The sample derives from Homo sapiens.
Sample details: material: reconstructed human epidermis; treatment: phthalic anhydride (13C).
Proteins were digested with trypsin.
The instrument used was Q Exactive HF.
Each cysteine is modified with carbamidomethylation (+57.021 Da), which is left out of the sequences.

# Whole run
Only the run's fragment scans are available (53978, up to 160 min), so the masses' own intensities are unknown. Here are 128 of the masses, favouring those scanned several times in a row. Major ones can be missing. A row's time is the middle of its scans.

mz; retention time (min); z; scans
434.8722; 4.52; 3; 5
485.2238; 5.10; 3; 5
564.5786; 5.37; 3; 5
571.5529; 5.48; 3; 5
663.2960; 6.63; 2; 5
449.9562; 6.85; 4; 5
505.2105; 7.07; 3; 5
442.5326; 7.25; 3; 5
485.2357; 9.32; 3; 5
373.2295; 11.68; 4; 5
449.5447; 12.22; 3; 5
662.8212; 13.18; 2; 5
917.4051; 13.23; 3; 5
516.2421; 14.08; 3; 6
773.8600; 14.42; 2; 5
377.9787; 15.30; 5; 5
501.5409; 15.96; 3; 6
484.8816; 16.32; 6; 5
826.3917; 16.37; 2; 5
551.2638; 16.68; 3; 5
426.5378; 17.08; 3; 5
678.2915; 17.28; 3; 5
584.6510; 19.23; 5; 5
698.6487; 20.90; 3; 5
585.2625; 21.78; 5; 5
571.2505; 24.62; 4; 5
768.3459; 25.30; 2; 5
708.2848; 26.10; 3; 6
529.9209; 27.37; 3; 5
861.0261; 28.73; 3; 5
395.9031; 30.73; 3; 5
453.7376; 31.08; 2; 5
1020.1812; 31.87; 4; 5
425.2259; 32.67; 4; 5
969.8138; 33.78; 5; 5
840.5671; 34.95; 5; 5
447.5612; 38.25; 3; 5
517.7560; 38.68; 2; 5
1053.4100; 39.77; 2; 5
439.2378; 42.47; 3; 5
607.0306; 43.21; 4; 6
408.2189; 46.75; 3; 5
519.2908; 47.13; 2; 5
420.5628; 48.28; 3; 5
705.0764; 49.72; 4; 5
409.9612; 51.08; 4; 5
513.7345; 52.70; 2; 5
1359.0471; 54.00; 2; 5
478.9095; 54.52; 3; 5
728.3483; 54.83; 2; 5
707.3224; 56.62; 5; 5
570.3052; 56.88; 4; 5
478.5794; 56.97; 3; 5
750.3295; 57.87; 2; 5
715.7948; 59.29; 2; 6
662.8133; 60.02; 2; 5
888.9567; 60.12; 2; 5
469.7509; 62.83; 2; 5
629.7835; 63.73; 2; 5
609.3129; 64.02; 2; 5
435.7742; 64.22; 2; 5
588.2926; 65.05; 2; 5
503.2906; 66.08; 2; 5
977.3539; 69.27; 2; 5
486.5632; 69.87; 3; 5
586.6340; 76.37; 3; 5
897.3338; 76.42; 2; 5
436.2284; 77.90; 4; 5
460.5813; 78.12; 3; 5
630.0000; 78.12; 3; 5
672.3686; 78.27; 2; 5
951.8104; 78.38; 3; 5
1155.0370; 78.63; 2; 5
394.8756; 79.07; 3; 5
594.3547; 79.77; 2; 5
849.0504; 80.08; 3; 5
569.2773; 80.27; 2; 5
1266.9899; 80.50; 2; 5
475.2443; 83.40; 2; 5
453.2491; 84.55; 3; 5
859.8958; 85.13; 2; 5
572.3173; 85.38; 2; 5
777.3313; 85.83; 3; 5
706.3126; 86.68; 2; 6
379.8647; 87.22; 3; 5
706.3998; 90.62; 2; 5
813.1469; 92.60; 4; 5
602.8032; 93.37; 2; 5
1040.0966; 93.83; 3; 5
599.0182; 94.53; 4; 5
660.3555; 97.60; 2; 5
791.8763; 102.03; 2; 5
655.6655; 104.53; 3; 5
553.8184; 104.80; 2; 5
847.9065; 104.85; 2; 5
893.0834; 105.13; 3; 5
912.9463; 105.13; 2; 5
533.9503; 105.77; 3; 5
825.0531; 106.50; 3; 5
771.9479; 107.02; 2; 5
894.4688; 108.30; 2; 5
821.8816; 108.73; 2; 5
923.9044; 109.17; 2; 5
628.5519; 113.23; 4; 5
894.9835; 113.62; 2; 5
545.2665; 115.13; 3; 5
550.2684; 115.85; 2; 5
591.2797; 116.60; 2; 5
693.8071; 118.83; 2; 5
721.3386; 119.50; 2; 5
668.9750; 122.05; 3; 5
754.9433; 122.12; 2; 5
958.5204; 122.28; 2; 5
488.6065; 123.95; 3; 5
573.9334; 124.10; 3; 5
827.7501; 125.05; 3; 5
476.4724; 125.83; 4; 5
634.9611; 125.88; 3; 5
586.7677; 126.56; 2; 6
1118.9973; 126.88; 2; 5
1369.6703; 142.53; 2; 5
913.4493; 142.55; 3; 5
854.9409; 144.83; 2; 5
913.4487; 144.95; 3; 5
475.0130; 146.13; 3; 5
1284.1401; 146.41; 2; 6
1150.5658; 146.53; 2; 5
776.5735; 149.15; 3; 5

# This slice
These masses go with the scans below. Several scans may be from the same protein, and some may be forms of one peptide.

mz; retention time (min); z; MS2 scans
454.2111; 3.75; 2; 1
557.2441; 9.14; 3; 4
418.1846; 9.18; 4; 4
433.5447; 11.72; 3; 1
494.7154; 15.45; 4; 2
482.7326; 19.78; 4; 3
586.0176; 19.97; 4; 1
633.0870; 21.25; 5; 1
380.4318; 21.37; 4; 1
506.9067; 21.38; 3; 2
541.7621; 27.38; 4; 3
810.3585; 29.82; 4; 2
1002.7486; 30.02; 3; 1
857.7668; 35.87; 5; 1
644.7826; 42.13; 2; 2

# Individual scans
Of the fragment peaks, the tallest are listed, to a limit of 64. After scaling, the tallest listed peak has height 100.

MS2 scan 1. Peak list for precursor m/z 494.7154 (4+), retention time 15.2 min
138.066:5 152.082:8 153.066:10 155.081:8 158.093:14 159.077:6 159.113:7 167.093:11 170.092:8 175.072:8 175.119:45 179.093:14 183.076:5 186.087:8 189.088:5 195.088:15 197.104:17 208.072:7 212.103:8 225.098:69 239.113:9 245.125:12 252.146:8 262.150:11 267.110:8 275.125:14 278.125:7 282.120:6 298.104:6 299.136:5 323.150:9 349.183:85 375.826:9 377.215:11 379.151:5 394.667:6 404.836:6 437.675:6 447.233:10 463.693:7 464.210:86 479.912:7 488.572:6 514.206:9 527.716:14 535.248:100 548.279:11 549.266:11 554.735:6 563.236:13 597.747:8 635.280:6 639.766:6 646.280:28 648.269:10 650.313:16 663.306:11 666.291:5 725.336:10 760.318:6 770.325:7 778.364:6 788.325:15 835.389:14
Labelled peaks: 175.119 = y1 +R, 262.150 = y2 +S, 349.183 = y3 +S, 464.210 = y4 +D, 535.248 = y5 +A, 663.306 = y6 +Q, 225.098 = b2 +HS, 514.206 = b4 +W(+15.99)S, 788.325 = b6 +HH, 394.667 = b6^2, 527.716 = b8^2 +HE, 563.236 = b9^2 +A, 375.826 = b9^3, 404.836 = b10^3 +S, 158.093 = y1-17, 245.125 = y2-17, 646.280 = y6-17, 323.150 = y6-18^2, 597.747 = b10-18^2, 648.269 = b11-18^2, 197.104 = a2, 159.077 = int(AS), 175.072 = int(SS), 189.088 = int(ST), 239.113 = int(HE-28), 267.110 = int(HE), 275.125 = int(HH)
Ranked matches:
* HSW(+15.99)SHHHEASTQADSSR, probability 0.60
* HSWSHH(+15.99)HEASTQADSSR, probability 0.05
* HSWSH(+15.99)HHEASTQADSSR, probability 0.05
Source protein: Filaggrin (FLG, P20930), if the peptide is right

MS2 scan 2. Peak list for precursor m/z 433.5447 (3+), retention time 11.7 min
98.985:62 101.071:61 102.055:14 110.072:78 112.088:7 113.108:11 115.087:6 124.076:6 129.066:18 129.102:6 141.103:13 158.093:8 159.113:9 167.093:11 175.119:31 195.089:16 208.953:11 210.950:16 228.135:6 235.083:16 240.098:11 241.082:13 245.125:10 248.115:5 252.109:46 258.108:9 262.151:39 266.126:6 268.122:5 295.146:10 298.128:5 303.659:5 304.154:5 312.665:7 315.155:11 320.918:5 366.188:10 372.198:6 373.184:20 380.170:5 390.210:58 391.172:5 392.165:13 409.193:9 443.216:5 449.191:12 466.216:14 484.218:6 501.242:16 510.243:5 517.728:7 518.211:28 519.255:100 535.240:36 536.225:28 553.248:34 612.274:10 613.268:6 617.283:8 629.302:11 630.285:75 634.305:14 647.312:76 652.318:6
Labelled peaks: 175.119 = y1 +R, 262.151 = y2 +S, 390.210 = y3 +Q, 519.255 = y4 +E, 647.312 = y5 +Q, 252.109 = b2 +NH, 409.193 = b3 +R(+0.98), 466.216 = b4 +G, 553.248 = b5 +S, 652.318 = b6 +V, 158.093 = y1-17, 245.125 = y2-17, 372.198 = y3-18, 373.184 = y3-17, 501.242 = y4-18, 629.302 = y5-18, 630.285 = y5-17, 315.155 = y5-18^2, 235.083 = b2-17, 392.165 = b3-17, 449.191 = b4-17, 535.240 = b5-18, 536.225 = b5-17, 268.122 = b5-18^2, 634.305 = b6-18, 228.135 = int(VQ), 240.098 = int(QE-18), 258.108 = int(QE), 101.071 = imm(Q), 102.055 = imm(E), 110.072 = imm(H), 112.088 = imm(R-17)
Ranked matches:
* NHR(+0.98)GSVQEQSR, probability 0.90
Source protein: Filaggrin (FLG, P20930)

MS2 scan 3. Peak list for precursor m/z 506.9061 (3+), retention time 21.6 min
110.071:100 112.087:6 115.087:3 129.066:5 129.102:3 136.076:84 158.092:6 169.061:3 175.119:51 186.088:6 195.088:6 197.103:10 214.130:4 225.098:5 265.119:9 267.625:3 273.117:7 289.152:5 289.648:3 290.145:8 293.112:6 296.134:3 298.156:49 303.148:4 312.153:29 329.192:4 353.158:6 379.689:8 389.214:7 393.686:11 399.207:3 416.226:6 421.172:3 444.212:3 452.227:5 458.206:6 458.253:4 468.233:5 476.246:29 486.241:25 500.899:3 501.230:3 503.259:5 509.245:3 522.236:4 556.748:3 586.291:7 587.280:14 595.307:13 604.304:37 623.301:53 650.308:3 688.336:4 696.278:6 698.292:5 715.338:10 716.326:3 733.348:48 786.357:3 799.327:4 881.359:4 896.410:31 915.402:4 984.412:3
Labelled peaks: 175.119 = y1 +R, 290.145 = y2 +D, 389.214 = y3 +V, 476.246 = y4 +S, 604.304 = y5 +Q, 733.348 = y6 +E, 896.410 = y7 +Y, 214.130 = b2 +GR, 399.207 = b4 +QG, 486.241 = b5 +S, 623.301 = b6 +H, 312.153 = b6^2, 786.357 = b7 +Y, 393.686 = b7^2, 915.402 = b8 +E, 458.206 = b8^2, 522.236 = b9^2 +Q, 158.092 = y1-17, 273.117 = y2-17, 586.291 = y5-18, 587.280 = y5-17, 715.338 = y6-18, 716.326 = y6-17, 197.103 = b2-17, 468.233 = b5-18, 303.148 = b6-18^2, 556.748 = b10-18^2, 595.307 = a6, 500.899 = prec-18^3, 501.230 = prec-17^3, 186.088 = int(QG), 225.098 = int(SH), 265.119 = int(YE-28), 293.112 = int(YE), 421.172 = int(YEQ), 444.212 = int(EQSV), 110.071 = imm(H), 112.087 = imm(R-17), 136.076 = imm(Y)
Ranked matches:
* GRQGSHYEQSVDR, probability 0.99
Source protein: Filaggrin (FLG, P20930)

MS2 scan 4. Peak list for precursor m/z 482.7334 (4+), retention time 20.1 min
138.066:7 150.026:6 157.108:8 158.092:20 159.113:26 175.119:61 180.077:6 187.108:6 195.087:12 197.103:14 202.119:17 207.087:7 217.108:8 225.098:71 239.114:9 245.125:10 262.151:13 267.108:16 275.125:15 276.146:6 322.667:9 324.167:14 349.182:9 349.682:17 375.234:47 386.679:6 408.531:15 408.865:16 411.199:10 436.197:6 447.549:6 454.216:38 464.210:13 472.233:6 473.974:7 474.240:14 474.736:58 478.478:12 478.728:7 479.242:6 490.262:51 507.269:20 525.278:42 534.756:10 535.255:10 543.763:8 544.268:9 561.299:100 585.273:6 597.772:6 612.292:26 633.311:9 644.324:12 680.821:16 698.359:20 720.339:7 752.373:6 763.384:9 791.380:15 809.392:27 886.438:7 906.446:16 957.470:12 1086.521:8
Labelled peaks: 175.119 = y1 +R, 262.151 = y2 +S, 375.234 = y3 +I, 490.262 = y4 +D, 561.299 = y5 +A, 698.359 = y6 +H, 349.682 = y6^2, 886.438 = y8 +ST, 957.470 = y9 +A, 479.242 = y9^2, 1086.521 = y10 +E, 543.763 = y10^2, 612.292 = y11^2 +H, 408.531 = y11^3, 680.821 = y12^2 +H, 454.216 = y12^3, 225.098 = b2 +HS, 324.167 = b3 +V, 411.199 = b4 +S, 157.108 = y1-18, 158.092 = y1-17, 245.125 = y2-17, 544.268 = y5-17, 534.756 = y10-18^2, 207.087 = b2-18, 197.103 = a2, 159.113 = int(SV-28), 187.108 = int(SV), 239.114 = int(TH), 267.108 = int(HE), 275.125 = int(HH), 408.865 = y11^3 iso1, 535.255 = y10-18^2 iso1
Ranked matches:
* HSVSRHHEASTHADISR with an M+1 precursor, probability 0.90
Source protein: Filaggrin (FLG, P20930)

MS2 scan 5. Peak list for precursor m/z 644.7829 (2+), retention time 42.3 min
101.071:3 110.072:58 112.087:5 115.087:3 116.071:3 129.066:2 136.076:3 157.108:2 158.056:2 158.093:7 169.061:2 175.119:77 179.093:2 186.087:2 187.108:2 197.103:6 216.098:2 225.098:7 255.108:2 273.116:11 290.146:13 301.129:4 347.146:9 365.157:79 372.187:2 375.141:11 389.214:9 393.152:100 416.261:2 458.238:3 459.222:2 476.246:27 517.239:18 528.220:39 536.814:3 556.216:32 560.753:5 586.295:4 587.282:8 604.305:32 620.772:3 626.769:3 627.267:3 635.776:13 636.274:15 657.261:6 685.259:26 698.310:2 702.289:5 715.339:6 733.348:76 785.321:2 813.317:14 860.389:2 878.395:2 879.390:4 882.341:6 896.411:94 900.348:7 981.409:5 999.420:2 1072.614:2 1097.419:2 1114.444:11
Compared with scan 3, the neutral mass is about 230.15 Da lighter. The peaks in common include scan 3's y1, y2, y3, y4, y5, y6 and y7. Moved by the same mass: that scan's b4 to 169.061 (b2 here), b6 to 393.152 (b4 here), b7 to 556.216 (b5 here), b8 to 685.259 (b6 here).
Labelled peaks: 175.119 = y1 +R, 290.146 = y2 +D, 389.214 = y3 +V, 476.246 = y4 +S, 604.305 = y5 +Q, 733.348 = y6 +E, 896.411 = y7 +Y, 517.239 = y8^2 +H, 560.753 = y9^2 +S, 169.061 = b2 +(-17.03)-QG, 393.152 = b4 +SH, 556.216 = b5 +Y, 685.259 = b6 +E, 813.317 = b7 +Q, 900.348 = b8 +S, 999.420 = b9 +V, 1114.444 = b10 +D, 157.108 = y1-18, 158.093 = y1-17, 273.116 = y2-17, 372.187 = y3-17, 458.238 = y4-18, 459.222 = y4-17, 586.295 = y5-18, 587.282 = y5-17, 715.339 = y6-18, 878.395 = y7-18, 879.390 = y7-17, 375.141 = b4-18, 882.341 = b8-18, 981.409 = b9-18, 1097.419 = b10-17, 365.157 = a4, 528.220 = a5, 657.261 = a6, 785.321 = a7, 635.776 = prec-18^2, 636.274 = prec-17^2, 187.108 = int(SV), 197.103 = int(SH-28), 216.098 = int(QS), 225.098 = int(SH), 301.129 = int(HY), 101.071 = imm(Q), 110.072 = imm(H), 112.087 = imm(R-17), 136.076 = imm(Y)
Ranked matches:
* (-17.03)-QGSHYEQSVDR, probability 0.99
Source protein: Filaggrin (FLG, P20930)

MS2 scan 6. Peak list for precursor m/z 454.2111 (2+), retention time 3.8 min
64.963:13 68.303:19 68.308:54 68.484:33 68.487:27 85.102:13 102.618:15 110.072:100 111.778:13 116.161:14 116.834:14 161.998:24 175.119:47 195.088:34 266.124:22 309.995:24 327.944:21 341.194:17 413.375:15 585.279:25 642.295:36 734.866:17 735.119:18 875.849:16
Labelled peaks: 175.119 = y1 +R, 585.279 = y5, 642.295 = y6 +G, 266.124 = b3 +AGH, 110.072 = imm(H)
Ranked matches:
* AGHGHSADR, probability 0.90
Source protein: Filaggrin (FLG, P20930)

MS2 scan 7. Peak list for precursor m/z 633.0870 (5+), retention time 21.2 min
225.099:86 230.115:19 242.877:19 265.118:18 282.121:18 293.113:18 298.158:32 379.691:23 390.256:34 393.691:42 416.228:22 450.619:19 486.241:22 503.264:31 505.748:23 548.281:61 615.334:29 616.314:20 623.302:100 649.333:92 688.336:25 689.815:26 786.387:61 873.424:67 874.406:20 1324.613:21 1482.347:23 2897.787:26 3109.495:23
Labelled peaks: 548.281 = y5, 649.333 = y6 +T, 786.387 = y7 +H, 873.424 = y8 +S, 505.748 = y9^2 +H, 689.815 = y13^2, 486.241 = b5, 623.302 = b6 +H, 393.691 = b7^2 +Y, 225.099 = int(SH), 265.118 = int(YE-28), 282.121 = int(GSH), 293.113 = int(YE)
Ranked matches:
* GRQGSHYEQ(+0.98)SVDRSGHSGSHHSHTTSQGR with an M+1 precursor, probability 0.50
* GRQGSHYEQSVDRSGHSGSHHSHTTSQGR with an M+2 precursor, probability 0.35
Source protein: Filaggrin (FLG, P20930)

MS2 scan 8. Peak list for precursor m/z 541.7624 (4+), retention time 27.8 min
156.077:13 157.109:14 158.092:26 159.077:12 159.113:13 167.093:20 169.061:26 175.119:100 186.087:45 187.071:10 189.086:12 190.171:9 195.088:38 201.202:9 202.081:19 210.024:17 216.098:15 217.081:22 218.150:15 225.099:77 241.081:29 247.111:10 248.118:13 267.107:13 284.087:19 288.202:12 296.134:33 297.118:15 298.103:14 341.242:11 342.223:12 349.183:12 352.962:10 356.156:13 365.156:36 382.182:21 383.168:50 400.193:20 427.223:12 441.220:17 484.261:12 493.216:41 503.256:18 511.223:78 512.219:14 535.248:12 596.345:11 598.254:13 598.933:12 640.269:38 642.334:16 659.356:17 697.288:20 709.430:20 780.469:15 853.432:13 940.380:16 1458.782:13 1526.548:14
Labelled peaks: 175.119 = y1 +R, 659.356 = y6, 853.432 = y8 +GH, 427.223 = y8^2, 225.099 = b2 +HS, 296.134 = b3 +A, 383.168 = b4 +S, 511.223 = b5 +Q, 640.269 = b6 +E, 697.288 = b7 +G, 940.380 = b9 +QD, 157.109 = y1-18, 158.092 = y1-17, 642.334 = y6-17, 365.156 = b4-18, 493.216 = b5-18, 247.111 = b5-18^2, 512.219 = b10-18^2, 159.077 = int(SA), 167.093 = int(GH-28), 169.061 = int(EG-18), 186.087 = int(GQ), 187.071 = int(EG), 189.086 = int(DT-28), 195.088 = int(GH), 216.098 = int(SQ), 217.081 = int(DT)
Ranked matches:
* HSASQEGQDTIRGHPGSSRR with an M+1 precursor, probability 0.70
* HSASQEGQ(+0.98)DTIRGHPGSSRR, probability 0.20
Source protein: Filaggrin (FLG, P20930)

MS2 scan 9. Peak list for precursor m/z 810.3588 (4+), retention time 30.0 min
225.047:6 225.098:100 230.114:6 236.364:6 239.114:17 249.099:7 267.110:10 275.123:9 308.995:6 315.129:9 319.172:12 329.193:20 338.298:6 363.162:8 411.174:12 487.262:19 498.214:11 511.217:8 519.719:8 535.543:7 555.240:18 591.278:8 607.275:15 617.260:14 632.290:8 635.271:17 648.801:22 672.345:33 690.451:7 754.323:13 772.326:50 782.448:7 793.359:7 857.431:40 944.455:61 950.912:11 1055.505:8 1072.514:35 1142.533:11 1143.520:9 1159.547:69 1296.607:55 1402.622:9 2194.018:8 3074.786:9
Labelled peaks: 329.193 = y3 +GPR, 487.262 = y5 +SA, 672.345 = y7 +GQ, 857.431 = y9 +GQ, 944.455 = y10 +S, 1072.514 = y11 +Q, 1159.547 = y12 +S, 1296.607 = y13 +H, 648.801 = y13^2, 225.098 = b2 +HS, 411.174 = b3 +W, 498.214 = b4 +S, 635.271 = b5 +H, 772.326 = b6 +H, 519.719 = b8^2 +HE, 555.240 = b9^2 +A, 1055.505 = y11-17, 1142.533 = y12-17, 617.260 = b5-18, 754.323 = b6-18, 607.275 = a5, 239.114 = int(HE-28), 249.099 = int(HE-18), 267.110 = int(HE), 275.123 = int(HH)
Ranked matches:
* HSWSHHHEASTQ(+0.98)ADSSRHSQSGQGQSAGPR, probability 0.50
* HSWSHHHEASTQADSSRHSQSGQGQSAGPR with an M+1 precursor, probability 0.40
Source protein: Filaggrin (FLG, P20930)

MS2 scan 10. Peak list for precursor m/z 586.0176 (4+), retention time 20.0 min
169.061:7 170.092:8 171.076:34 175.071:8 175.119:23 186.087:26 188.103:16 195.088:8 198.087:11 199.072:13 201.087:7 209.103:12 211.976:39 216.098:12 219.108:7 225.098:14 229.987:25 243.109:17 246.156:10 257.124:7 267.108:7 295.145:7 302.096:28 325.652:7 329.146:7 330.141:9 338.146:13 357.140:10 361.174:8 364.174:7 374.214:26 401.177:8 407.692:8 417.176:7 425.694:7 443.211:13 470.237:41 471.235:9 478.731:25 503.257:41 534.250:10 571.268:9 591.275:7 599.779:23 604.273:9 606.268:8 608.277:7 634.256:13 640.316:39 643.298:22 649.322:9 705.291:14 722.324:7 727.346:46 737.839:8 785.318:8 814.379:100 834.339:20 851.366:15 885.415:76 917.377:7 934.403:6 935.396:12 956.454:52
Labelled peaks: 175.119 = y1 +R, 246.156 = y2 +A, 374.214 = y3 +Q, 503.257 = y4 +E, 640.316 = y5 +H, 727.346 = y6 +S, 364.174 = y6^2, 814.379 = y7 +S, 407.692 = y7^2, 885.415 = y8 +A, 443.211 = y8^2, 956.454 = y9 +A, 478.731 = y9^2, 571.268 = y11^2 +GQ, 599.779 = y12^2 +G, 643.298 = y13^2 +S, 604.273 = y18^3, 216.098 = b2 +QS, 851.366 = b18^2, 534.250 = y10-17^2, 198.087 = b2-18, 199.072 = b2-17, 357.140 = b4-17, 257.124 = b5-18^2, 325.652 = b6-18^2, 722.324 = b7-17, 361.174 = b7-18^2, 425.694 = b8-18^2, 188.103 = a2, 175.071 = int(SS), 186.087 = int(GQ), 201.087 = int(AE), 209.103 = int(HA), 225.098 = int(SH), 243.109 = int(GGQ), 267.108 = int(HE), 329.146 = int(EQA), 330.141 = int(SGGQ), 338.146 = int(HAE)
Ranked matches:
* QSGTR(+0.98)HAETSSGGQAASSHEQAR, probability 0.85
Source protein: Filaggrin (FLG, P20930)

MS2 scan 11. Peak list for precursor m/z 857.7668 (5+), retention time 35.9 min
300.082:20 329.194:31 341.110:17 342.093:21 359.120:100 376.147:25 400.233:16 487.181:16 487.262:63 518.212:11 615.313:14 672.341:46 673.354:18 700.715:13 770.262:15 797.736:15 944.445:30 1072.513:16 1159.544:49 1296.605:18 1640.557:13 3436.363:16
Labelled peaks: 329.194 = y3 +GPR, 400.233 = y4 +A, 487.262 = y5 +S, 672.341 = y7 +GQ, 944.445 = y10 +SGQ, 1072.513 = y11 +Q, 1159.544 = y12 +S, 1296.605 = y13 +H, 359.120 = b3 +NDE, 487.181 = b4 +Q, 341.110 = b3-18, 342.093 = b3-17
Ranked matches:
* NDEQSGDGSRHSWSHHHEASTQADSSRHSQSGQGQSAGPR with an M+2 precursor, probability 0.45
* NDEQSGDGSRHSWSHHHEASTQ(+0.98)ADSSRHSQSGQGQSAGPR with an M+1 precursor, probability 0.35
* NDEQ(+0.98)SGDGSRHSWSHHHEASTQADSSRHSQSGQGQSAGPR with an M+1 precursor, probability 0.10
Source protein: Filaggrin (FLG, P20930)

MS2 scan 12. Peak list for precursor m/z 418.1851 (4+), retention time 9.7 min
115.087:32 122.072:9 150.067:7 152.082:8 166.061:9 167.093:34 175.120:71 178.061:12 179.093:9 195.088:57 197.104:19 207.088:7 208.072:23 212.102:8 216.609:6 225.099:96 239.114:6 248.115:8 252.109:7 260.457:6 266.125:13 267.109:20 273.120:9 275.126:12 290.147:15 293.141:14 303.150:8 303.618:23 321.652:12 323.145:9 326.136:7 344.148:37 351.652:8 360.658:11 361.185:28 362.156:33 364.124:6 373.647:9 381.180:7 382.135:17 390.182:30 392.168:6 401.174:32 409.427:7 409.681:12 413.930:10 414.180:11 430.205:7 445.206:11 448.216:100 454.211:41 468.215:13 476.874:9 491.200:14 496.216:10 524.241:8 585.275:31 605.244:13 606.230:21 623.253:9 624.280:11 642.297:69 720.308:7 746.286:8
Labelled peaks: 175.120 = y1 +R, 290.147 = y2 +D, 361.185 = y3 +A, 448.216 = y4 +S, 585.275 = y5 +H, 293.141 = y5^2, 642.297 = y6 +G, 321.652 = y6^2, 390.182 = y7^2 +H, 260.457 = y7^3, 454.211 = y9^2 +AG, 225.099 = b2 +SH, 362.156 = b3 +H, 491.200 = b4 +E, 606.230 = b5 +D, 303.618 = b5^2, 273.120 = y2-17, 430.205 = y4-18, 381.180 = y7-18^2, 445.206 = y9-18^2, 207.088 = b2-18, 344.148 = b3-18, 197.104 = a2, 167.093 = int(GH-28), 195.088 = int(GH), 239.114 = int(HE-28), 252.109 = int(GHG), 266.125 = int(AGH), 267.109 = int(HE), 275.126 = int(HH), 323.145 = int(AGHG), 364.124 = int(HED-18), 382.135 = int(HED)
Ranked matches:
* SHHEDRAGHGHSADR with an M+1 precursor, probability 0.90
Source protein: Filaggrin (FLG, P20930)

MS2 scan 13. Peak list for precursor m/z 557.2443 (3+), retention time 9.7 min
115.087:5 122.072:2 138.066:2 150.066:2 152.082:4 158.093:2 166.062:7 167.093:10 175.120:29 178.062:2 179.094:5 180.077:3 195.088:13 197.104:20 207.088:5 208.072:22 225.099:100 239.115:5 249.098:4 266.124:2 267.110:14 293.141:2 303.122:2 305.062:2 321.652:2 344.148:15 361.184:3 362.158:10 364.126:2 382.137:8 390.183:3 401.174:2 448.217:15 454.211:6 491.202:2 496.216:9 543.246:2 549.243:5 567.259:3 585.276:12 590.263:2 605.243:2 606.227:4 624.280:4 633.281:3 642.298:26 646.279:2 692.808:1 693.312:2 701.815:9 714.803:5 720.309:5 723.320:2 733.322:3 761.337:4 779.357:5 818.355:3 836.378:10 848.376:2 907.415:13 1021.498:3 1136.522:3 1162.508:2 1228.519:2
Relative to scan 6, this peptide measures about 762.30 Da heavier. Shared peaks include that scan's y1, y5 and y6.
Labelled peaks: 175.120 = y1 +R, 361.184 = y3 +AD, 448.217 = y4 +S, 585.276 = y5 +H, 293.141 = y5^2, 642.298 = y6 +G, 321.652 = y6^2, 779.357 = y7 +H, 390.183 = y7^2, 836.378 = y8 +G, 907.415 = y9 +A, 454.211 = y9^2, 590.263 = y11^2 +DR(+0.98), 723.320 = y13^2 +HE, 225.099 = b2 +SH, 362.158 = b3 +H, 491.202 = b4 +E, 606.227 = b5 +D, 158.093 = y1-17, 1162.508 = y11-17, 714.803 = y13-17^2, 207.088 = b2-18, 344.148 = b3-18, 197.104 = a2, 167.093 = int(GH-28), 195.088 = int(GH), 239.115 = int(HE-28), 249.098 = int(HE-18), 266.124 = int(AGH), 267.110 = int(HE), 364.126 = int(HED-18), 382.137 = int(HED)
Ranked matches:
* SHHEDR(+0.98)AGHGHSADR, probability 0.90
Source protein: Filaggrin (FLG, P20930)

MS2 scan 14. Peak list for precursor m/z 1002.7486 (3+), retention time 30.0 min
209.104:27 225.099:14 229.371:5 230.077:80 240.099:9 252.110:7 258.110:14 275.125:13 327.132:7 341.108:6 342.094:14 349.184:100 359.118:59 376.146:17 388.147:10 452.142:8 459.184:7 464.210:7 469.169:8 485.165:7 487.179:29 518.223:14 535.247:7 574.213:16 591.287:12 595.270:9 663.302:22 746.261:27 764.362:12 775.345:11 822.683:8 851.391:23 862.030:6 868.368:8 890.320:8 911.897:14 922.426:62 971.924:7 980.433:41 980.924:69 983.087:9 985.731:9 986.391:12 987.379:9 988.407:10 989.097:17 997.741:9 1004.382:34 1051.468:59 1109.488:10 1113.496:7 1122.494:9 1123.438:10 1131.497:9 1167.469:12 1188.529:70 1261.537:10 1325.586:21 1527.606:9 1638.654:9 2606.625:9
Labelled peaks: 349.184 = y3 +SSR, 464.210 = y4 +D, 535.247 = y5 +A, 663.302 = y6 +Q, 764.362 = y7 +T, 851.391 = y8 +S, 922.426 = y9 +A, 1051.468 = y10 +E, 1188.529 = y11 +H, 1325.586 = y12 +H, 775.345 = y14^2 +SH, 868.368 = y15^2 +W, 911.897 = y16^2 +S, 980.433 = y17^2 +H, 230.077 = b2 +ND, 359.118 = b3 +E, 487.179 = b4 +Q, 574.213 = b5 +S, 746.261 = b7 +GD, 890.320 = b9 +GS, 518.223 = y5-17, 971.924 = y17-17^2, 341.108 = b3-18, 342.094 = b3-17, 469.169 = b4-18, 459.184 = a4, 225.099 = int(HS), 240.099 = int(EQ-18), 258.110 = int(EQ), 275.125 = int(HH), 388.147 = int(QSGD)
Ranked matches:
* NDEQSGDGSRHSWSHHHEASTQADSSR with an M+1 precursor, probability 0.90
Source protein: Filaggrin (FLG, P20930)

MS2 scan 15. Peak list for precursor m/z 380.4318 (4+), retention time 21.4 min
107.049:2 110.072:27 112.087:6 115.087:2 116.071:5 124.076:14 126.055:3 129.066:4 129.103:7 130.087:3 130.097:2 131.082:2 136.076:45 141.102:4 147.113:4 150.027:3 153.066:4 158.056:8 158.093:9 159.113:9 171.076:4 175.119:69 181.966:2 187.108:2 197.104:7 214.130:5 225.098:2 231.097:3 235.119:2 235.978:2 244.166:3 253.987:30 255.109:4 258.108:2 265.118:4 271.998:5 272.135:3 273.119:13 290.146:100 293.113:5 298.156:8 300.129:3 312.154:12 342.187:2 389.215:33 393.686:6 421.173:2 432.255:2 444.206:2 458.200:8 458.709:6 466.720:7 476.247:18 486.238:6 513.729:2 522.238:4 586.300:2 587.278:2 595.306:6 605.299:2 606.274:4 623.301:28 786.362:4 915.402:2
Same neutral mass as scan 3, at another charge and at about the same time. The peaks in common include that scan's b7, b7^2, b8, b9^2, y1, y2, y3 and y4.
Labelled peaks: 175.119 = y1 +R, 290.146 = y2 +D, 389.215 = y3 +V, 476.247 = y4 +S, 214.130 = b2 +GR, 342.187 = b3 +Q, 486.238 = b5 +GS, 623.301 = b6 +H, 312.154 = b6^2, 786.362 = b7 +Y, 393.686 = b7^2, 915.402 = b8 +E, 522.238 = b9^2 +Q, 158.093 = y1-17, 272.135 = y2-18, 273.119 = y2-17, 587.278 = y5-17, 197.104 = b2-17, 606.274 = b6-17, 595.306 = a6, 159.113 = int(SV-28), 187.108 = int(SV), 225.098 = int(SH), 258.108 = int(EQ), 265.118 = int(YE-28), 293.113 = int(YE), 421.173 = int(YEQ), 444.206 = int(EQSV), 110.072 = imm(H), 112.087 = imm(R-17), 136.076 = imm(Y)
Ranked matches:
* GRQGSHYEQSVDR, probability 0.99
Source protein: Filaggrin (FLG, P20930)

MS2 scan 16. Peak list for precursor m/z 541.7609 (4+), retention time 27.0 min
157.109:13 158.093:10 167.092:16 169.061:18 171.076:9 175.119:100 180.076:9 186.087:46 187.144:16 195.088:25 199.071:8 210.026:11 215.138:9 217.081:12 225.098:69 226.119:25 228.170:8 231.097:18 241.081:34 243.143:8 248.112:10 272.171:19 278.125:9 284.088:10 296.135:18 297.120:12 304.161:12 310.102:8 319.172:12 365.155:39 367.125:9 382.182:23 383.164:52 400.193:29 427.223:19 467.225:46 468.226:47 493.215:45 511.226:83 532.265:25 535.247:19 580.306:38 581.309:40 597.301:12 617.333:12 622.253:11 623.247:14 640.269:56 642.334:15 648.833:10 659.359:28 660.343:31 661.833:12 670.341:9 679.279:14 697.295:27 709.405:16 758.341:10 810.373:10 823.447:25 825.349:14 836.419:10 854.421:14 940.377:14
Labelled peaks: 175.119 = y1 +R, 660.343 = y6, 854.421 = y8 +GH, 670.341 = y12^2, 225.098 = b2 +HS, 296.135 = b3 +A, 383.164 = b4 +S, 511.226 = b5 +Q, 640.269 = b6 +E, 697.295 = b7 +G, 825.349 = b8 +Q, 940.377 = b9 +D, 157.109 = y1-18, 158.093 = y1-17, 642.334 = y6-18, 836.419 = y8-18, 661.833 = y12-17^2, 278.125 = b3-18, 365.155 = b4-18, 493.215 = b5-18, 622.253 = b6-18, 623.247 = b6-17, 679.279 = b7-18, 167.092 = int(GH-28), 186.087 = int(GQ), 187.144 = int(TI-28), 195.088 = int(GH), 199.071 = int(DT-18), 215.138 = int(TI), 217.081 = int(DT)
Ranked matches:
* HSASQEGQDTIRGHPGSSR(+0.98)R, probability 0.55
* HSASQEGQDTIR(+0.98)GHPGSSRR, probability 0.25
Source protein: Filaggrin (FLG, P20930), if the peptide is right

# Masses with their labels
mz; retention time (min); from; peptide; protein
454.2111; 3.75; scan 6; AGHGHSADR; FLG
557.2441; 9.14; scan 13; SHHEDR(+0.98)AGHGHSADR; FLG
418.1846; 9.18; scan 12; SHHEDRAGHGHSADR with an M+1 precursor; FLG
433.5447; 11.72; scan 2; NHR(+0.98)GSVQEQSR; FLG
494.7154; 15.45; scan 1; HSW(+15.99)SHHHEASTQADSSR (uncertain); FLG, if the peptide is right
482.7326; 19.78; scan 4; HSVSRHHEASTHADISR with an M+1 precursor; FLG
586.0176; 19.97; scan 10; QSGTR(+0.98)HAETSSGGQAASSHEQAR; FLG
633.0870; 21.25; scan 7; GRQGSHYEQ(+0.98)SVDRSGHSGSHHSHTTSQGR with an M+1 precursor (uncertain); FLG
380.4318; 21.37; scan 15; GRQGSHYEQSVDR; FLG
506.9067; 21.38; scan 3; GRQGSHYEQSVDR; FLG
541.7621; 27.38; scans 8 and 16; HSASQEGQDTIRGHPGSSRR with an M+1 precursor (uncertain); FLG
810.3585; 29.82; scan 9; HSWSHHHEASTQ(+0.98)ADSSRHSQSGQGQSAGPR (uncertain); FLG
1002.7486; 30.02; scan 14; NDEQSGDGSRHSWSHHHEASTQADSSR with an M+1 precursor; FLG
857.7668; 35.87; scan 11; NDEQSGDGSRHSWSHHHEASTQADSSRHSQSGQGQSAGPR with an M+2 precursor (uncertain); FLG
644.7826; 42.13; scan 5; (-17.03)-QGSHYEQSVDR; FLG

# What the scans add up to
- Scans 2, 3, 4, 5, 6, 7, 8, 9, 10, 11, 12, 13, 14 and 15: 12 peptides of Filaggrin (FLG, P20930). These scans cover residues 3177-3193, 3238-3248, 3256-3270, 3273-3295, 3424-3472 and 3491-3530 of its 4061 residues. Scans 1 and 16 may belong here too.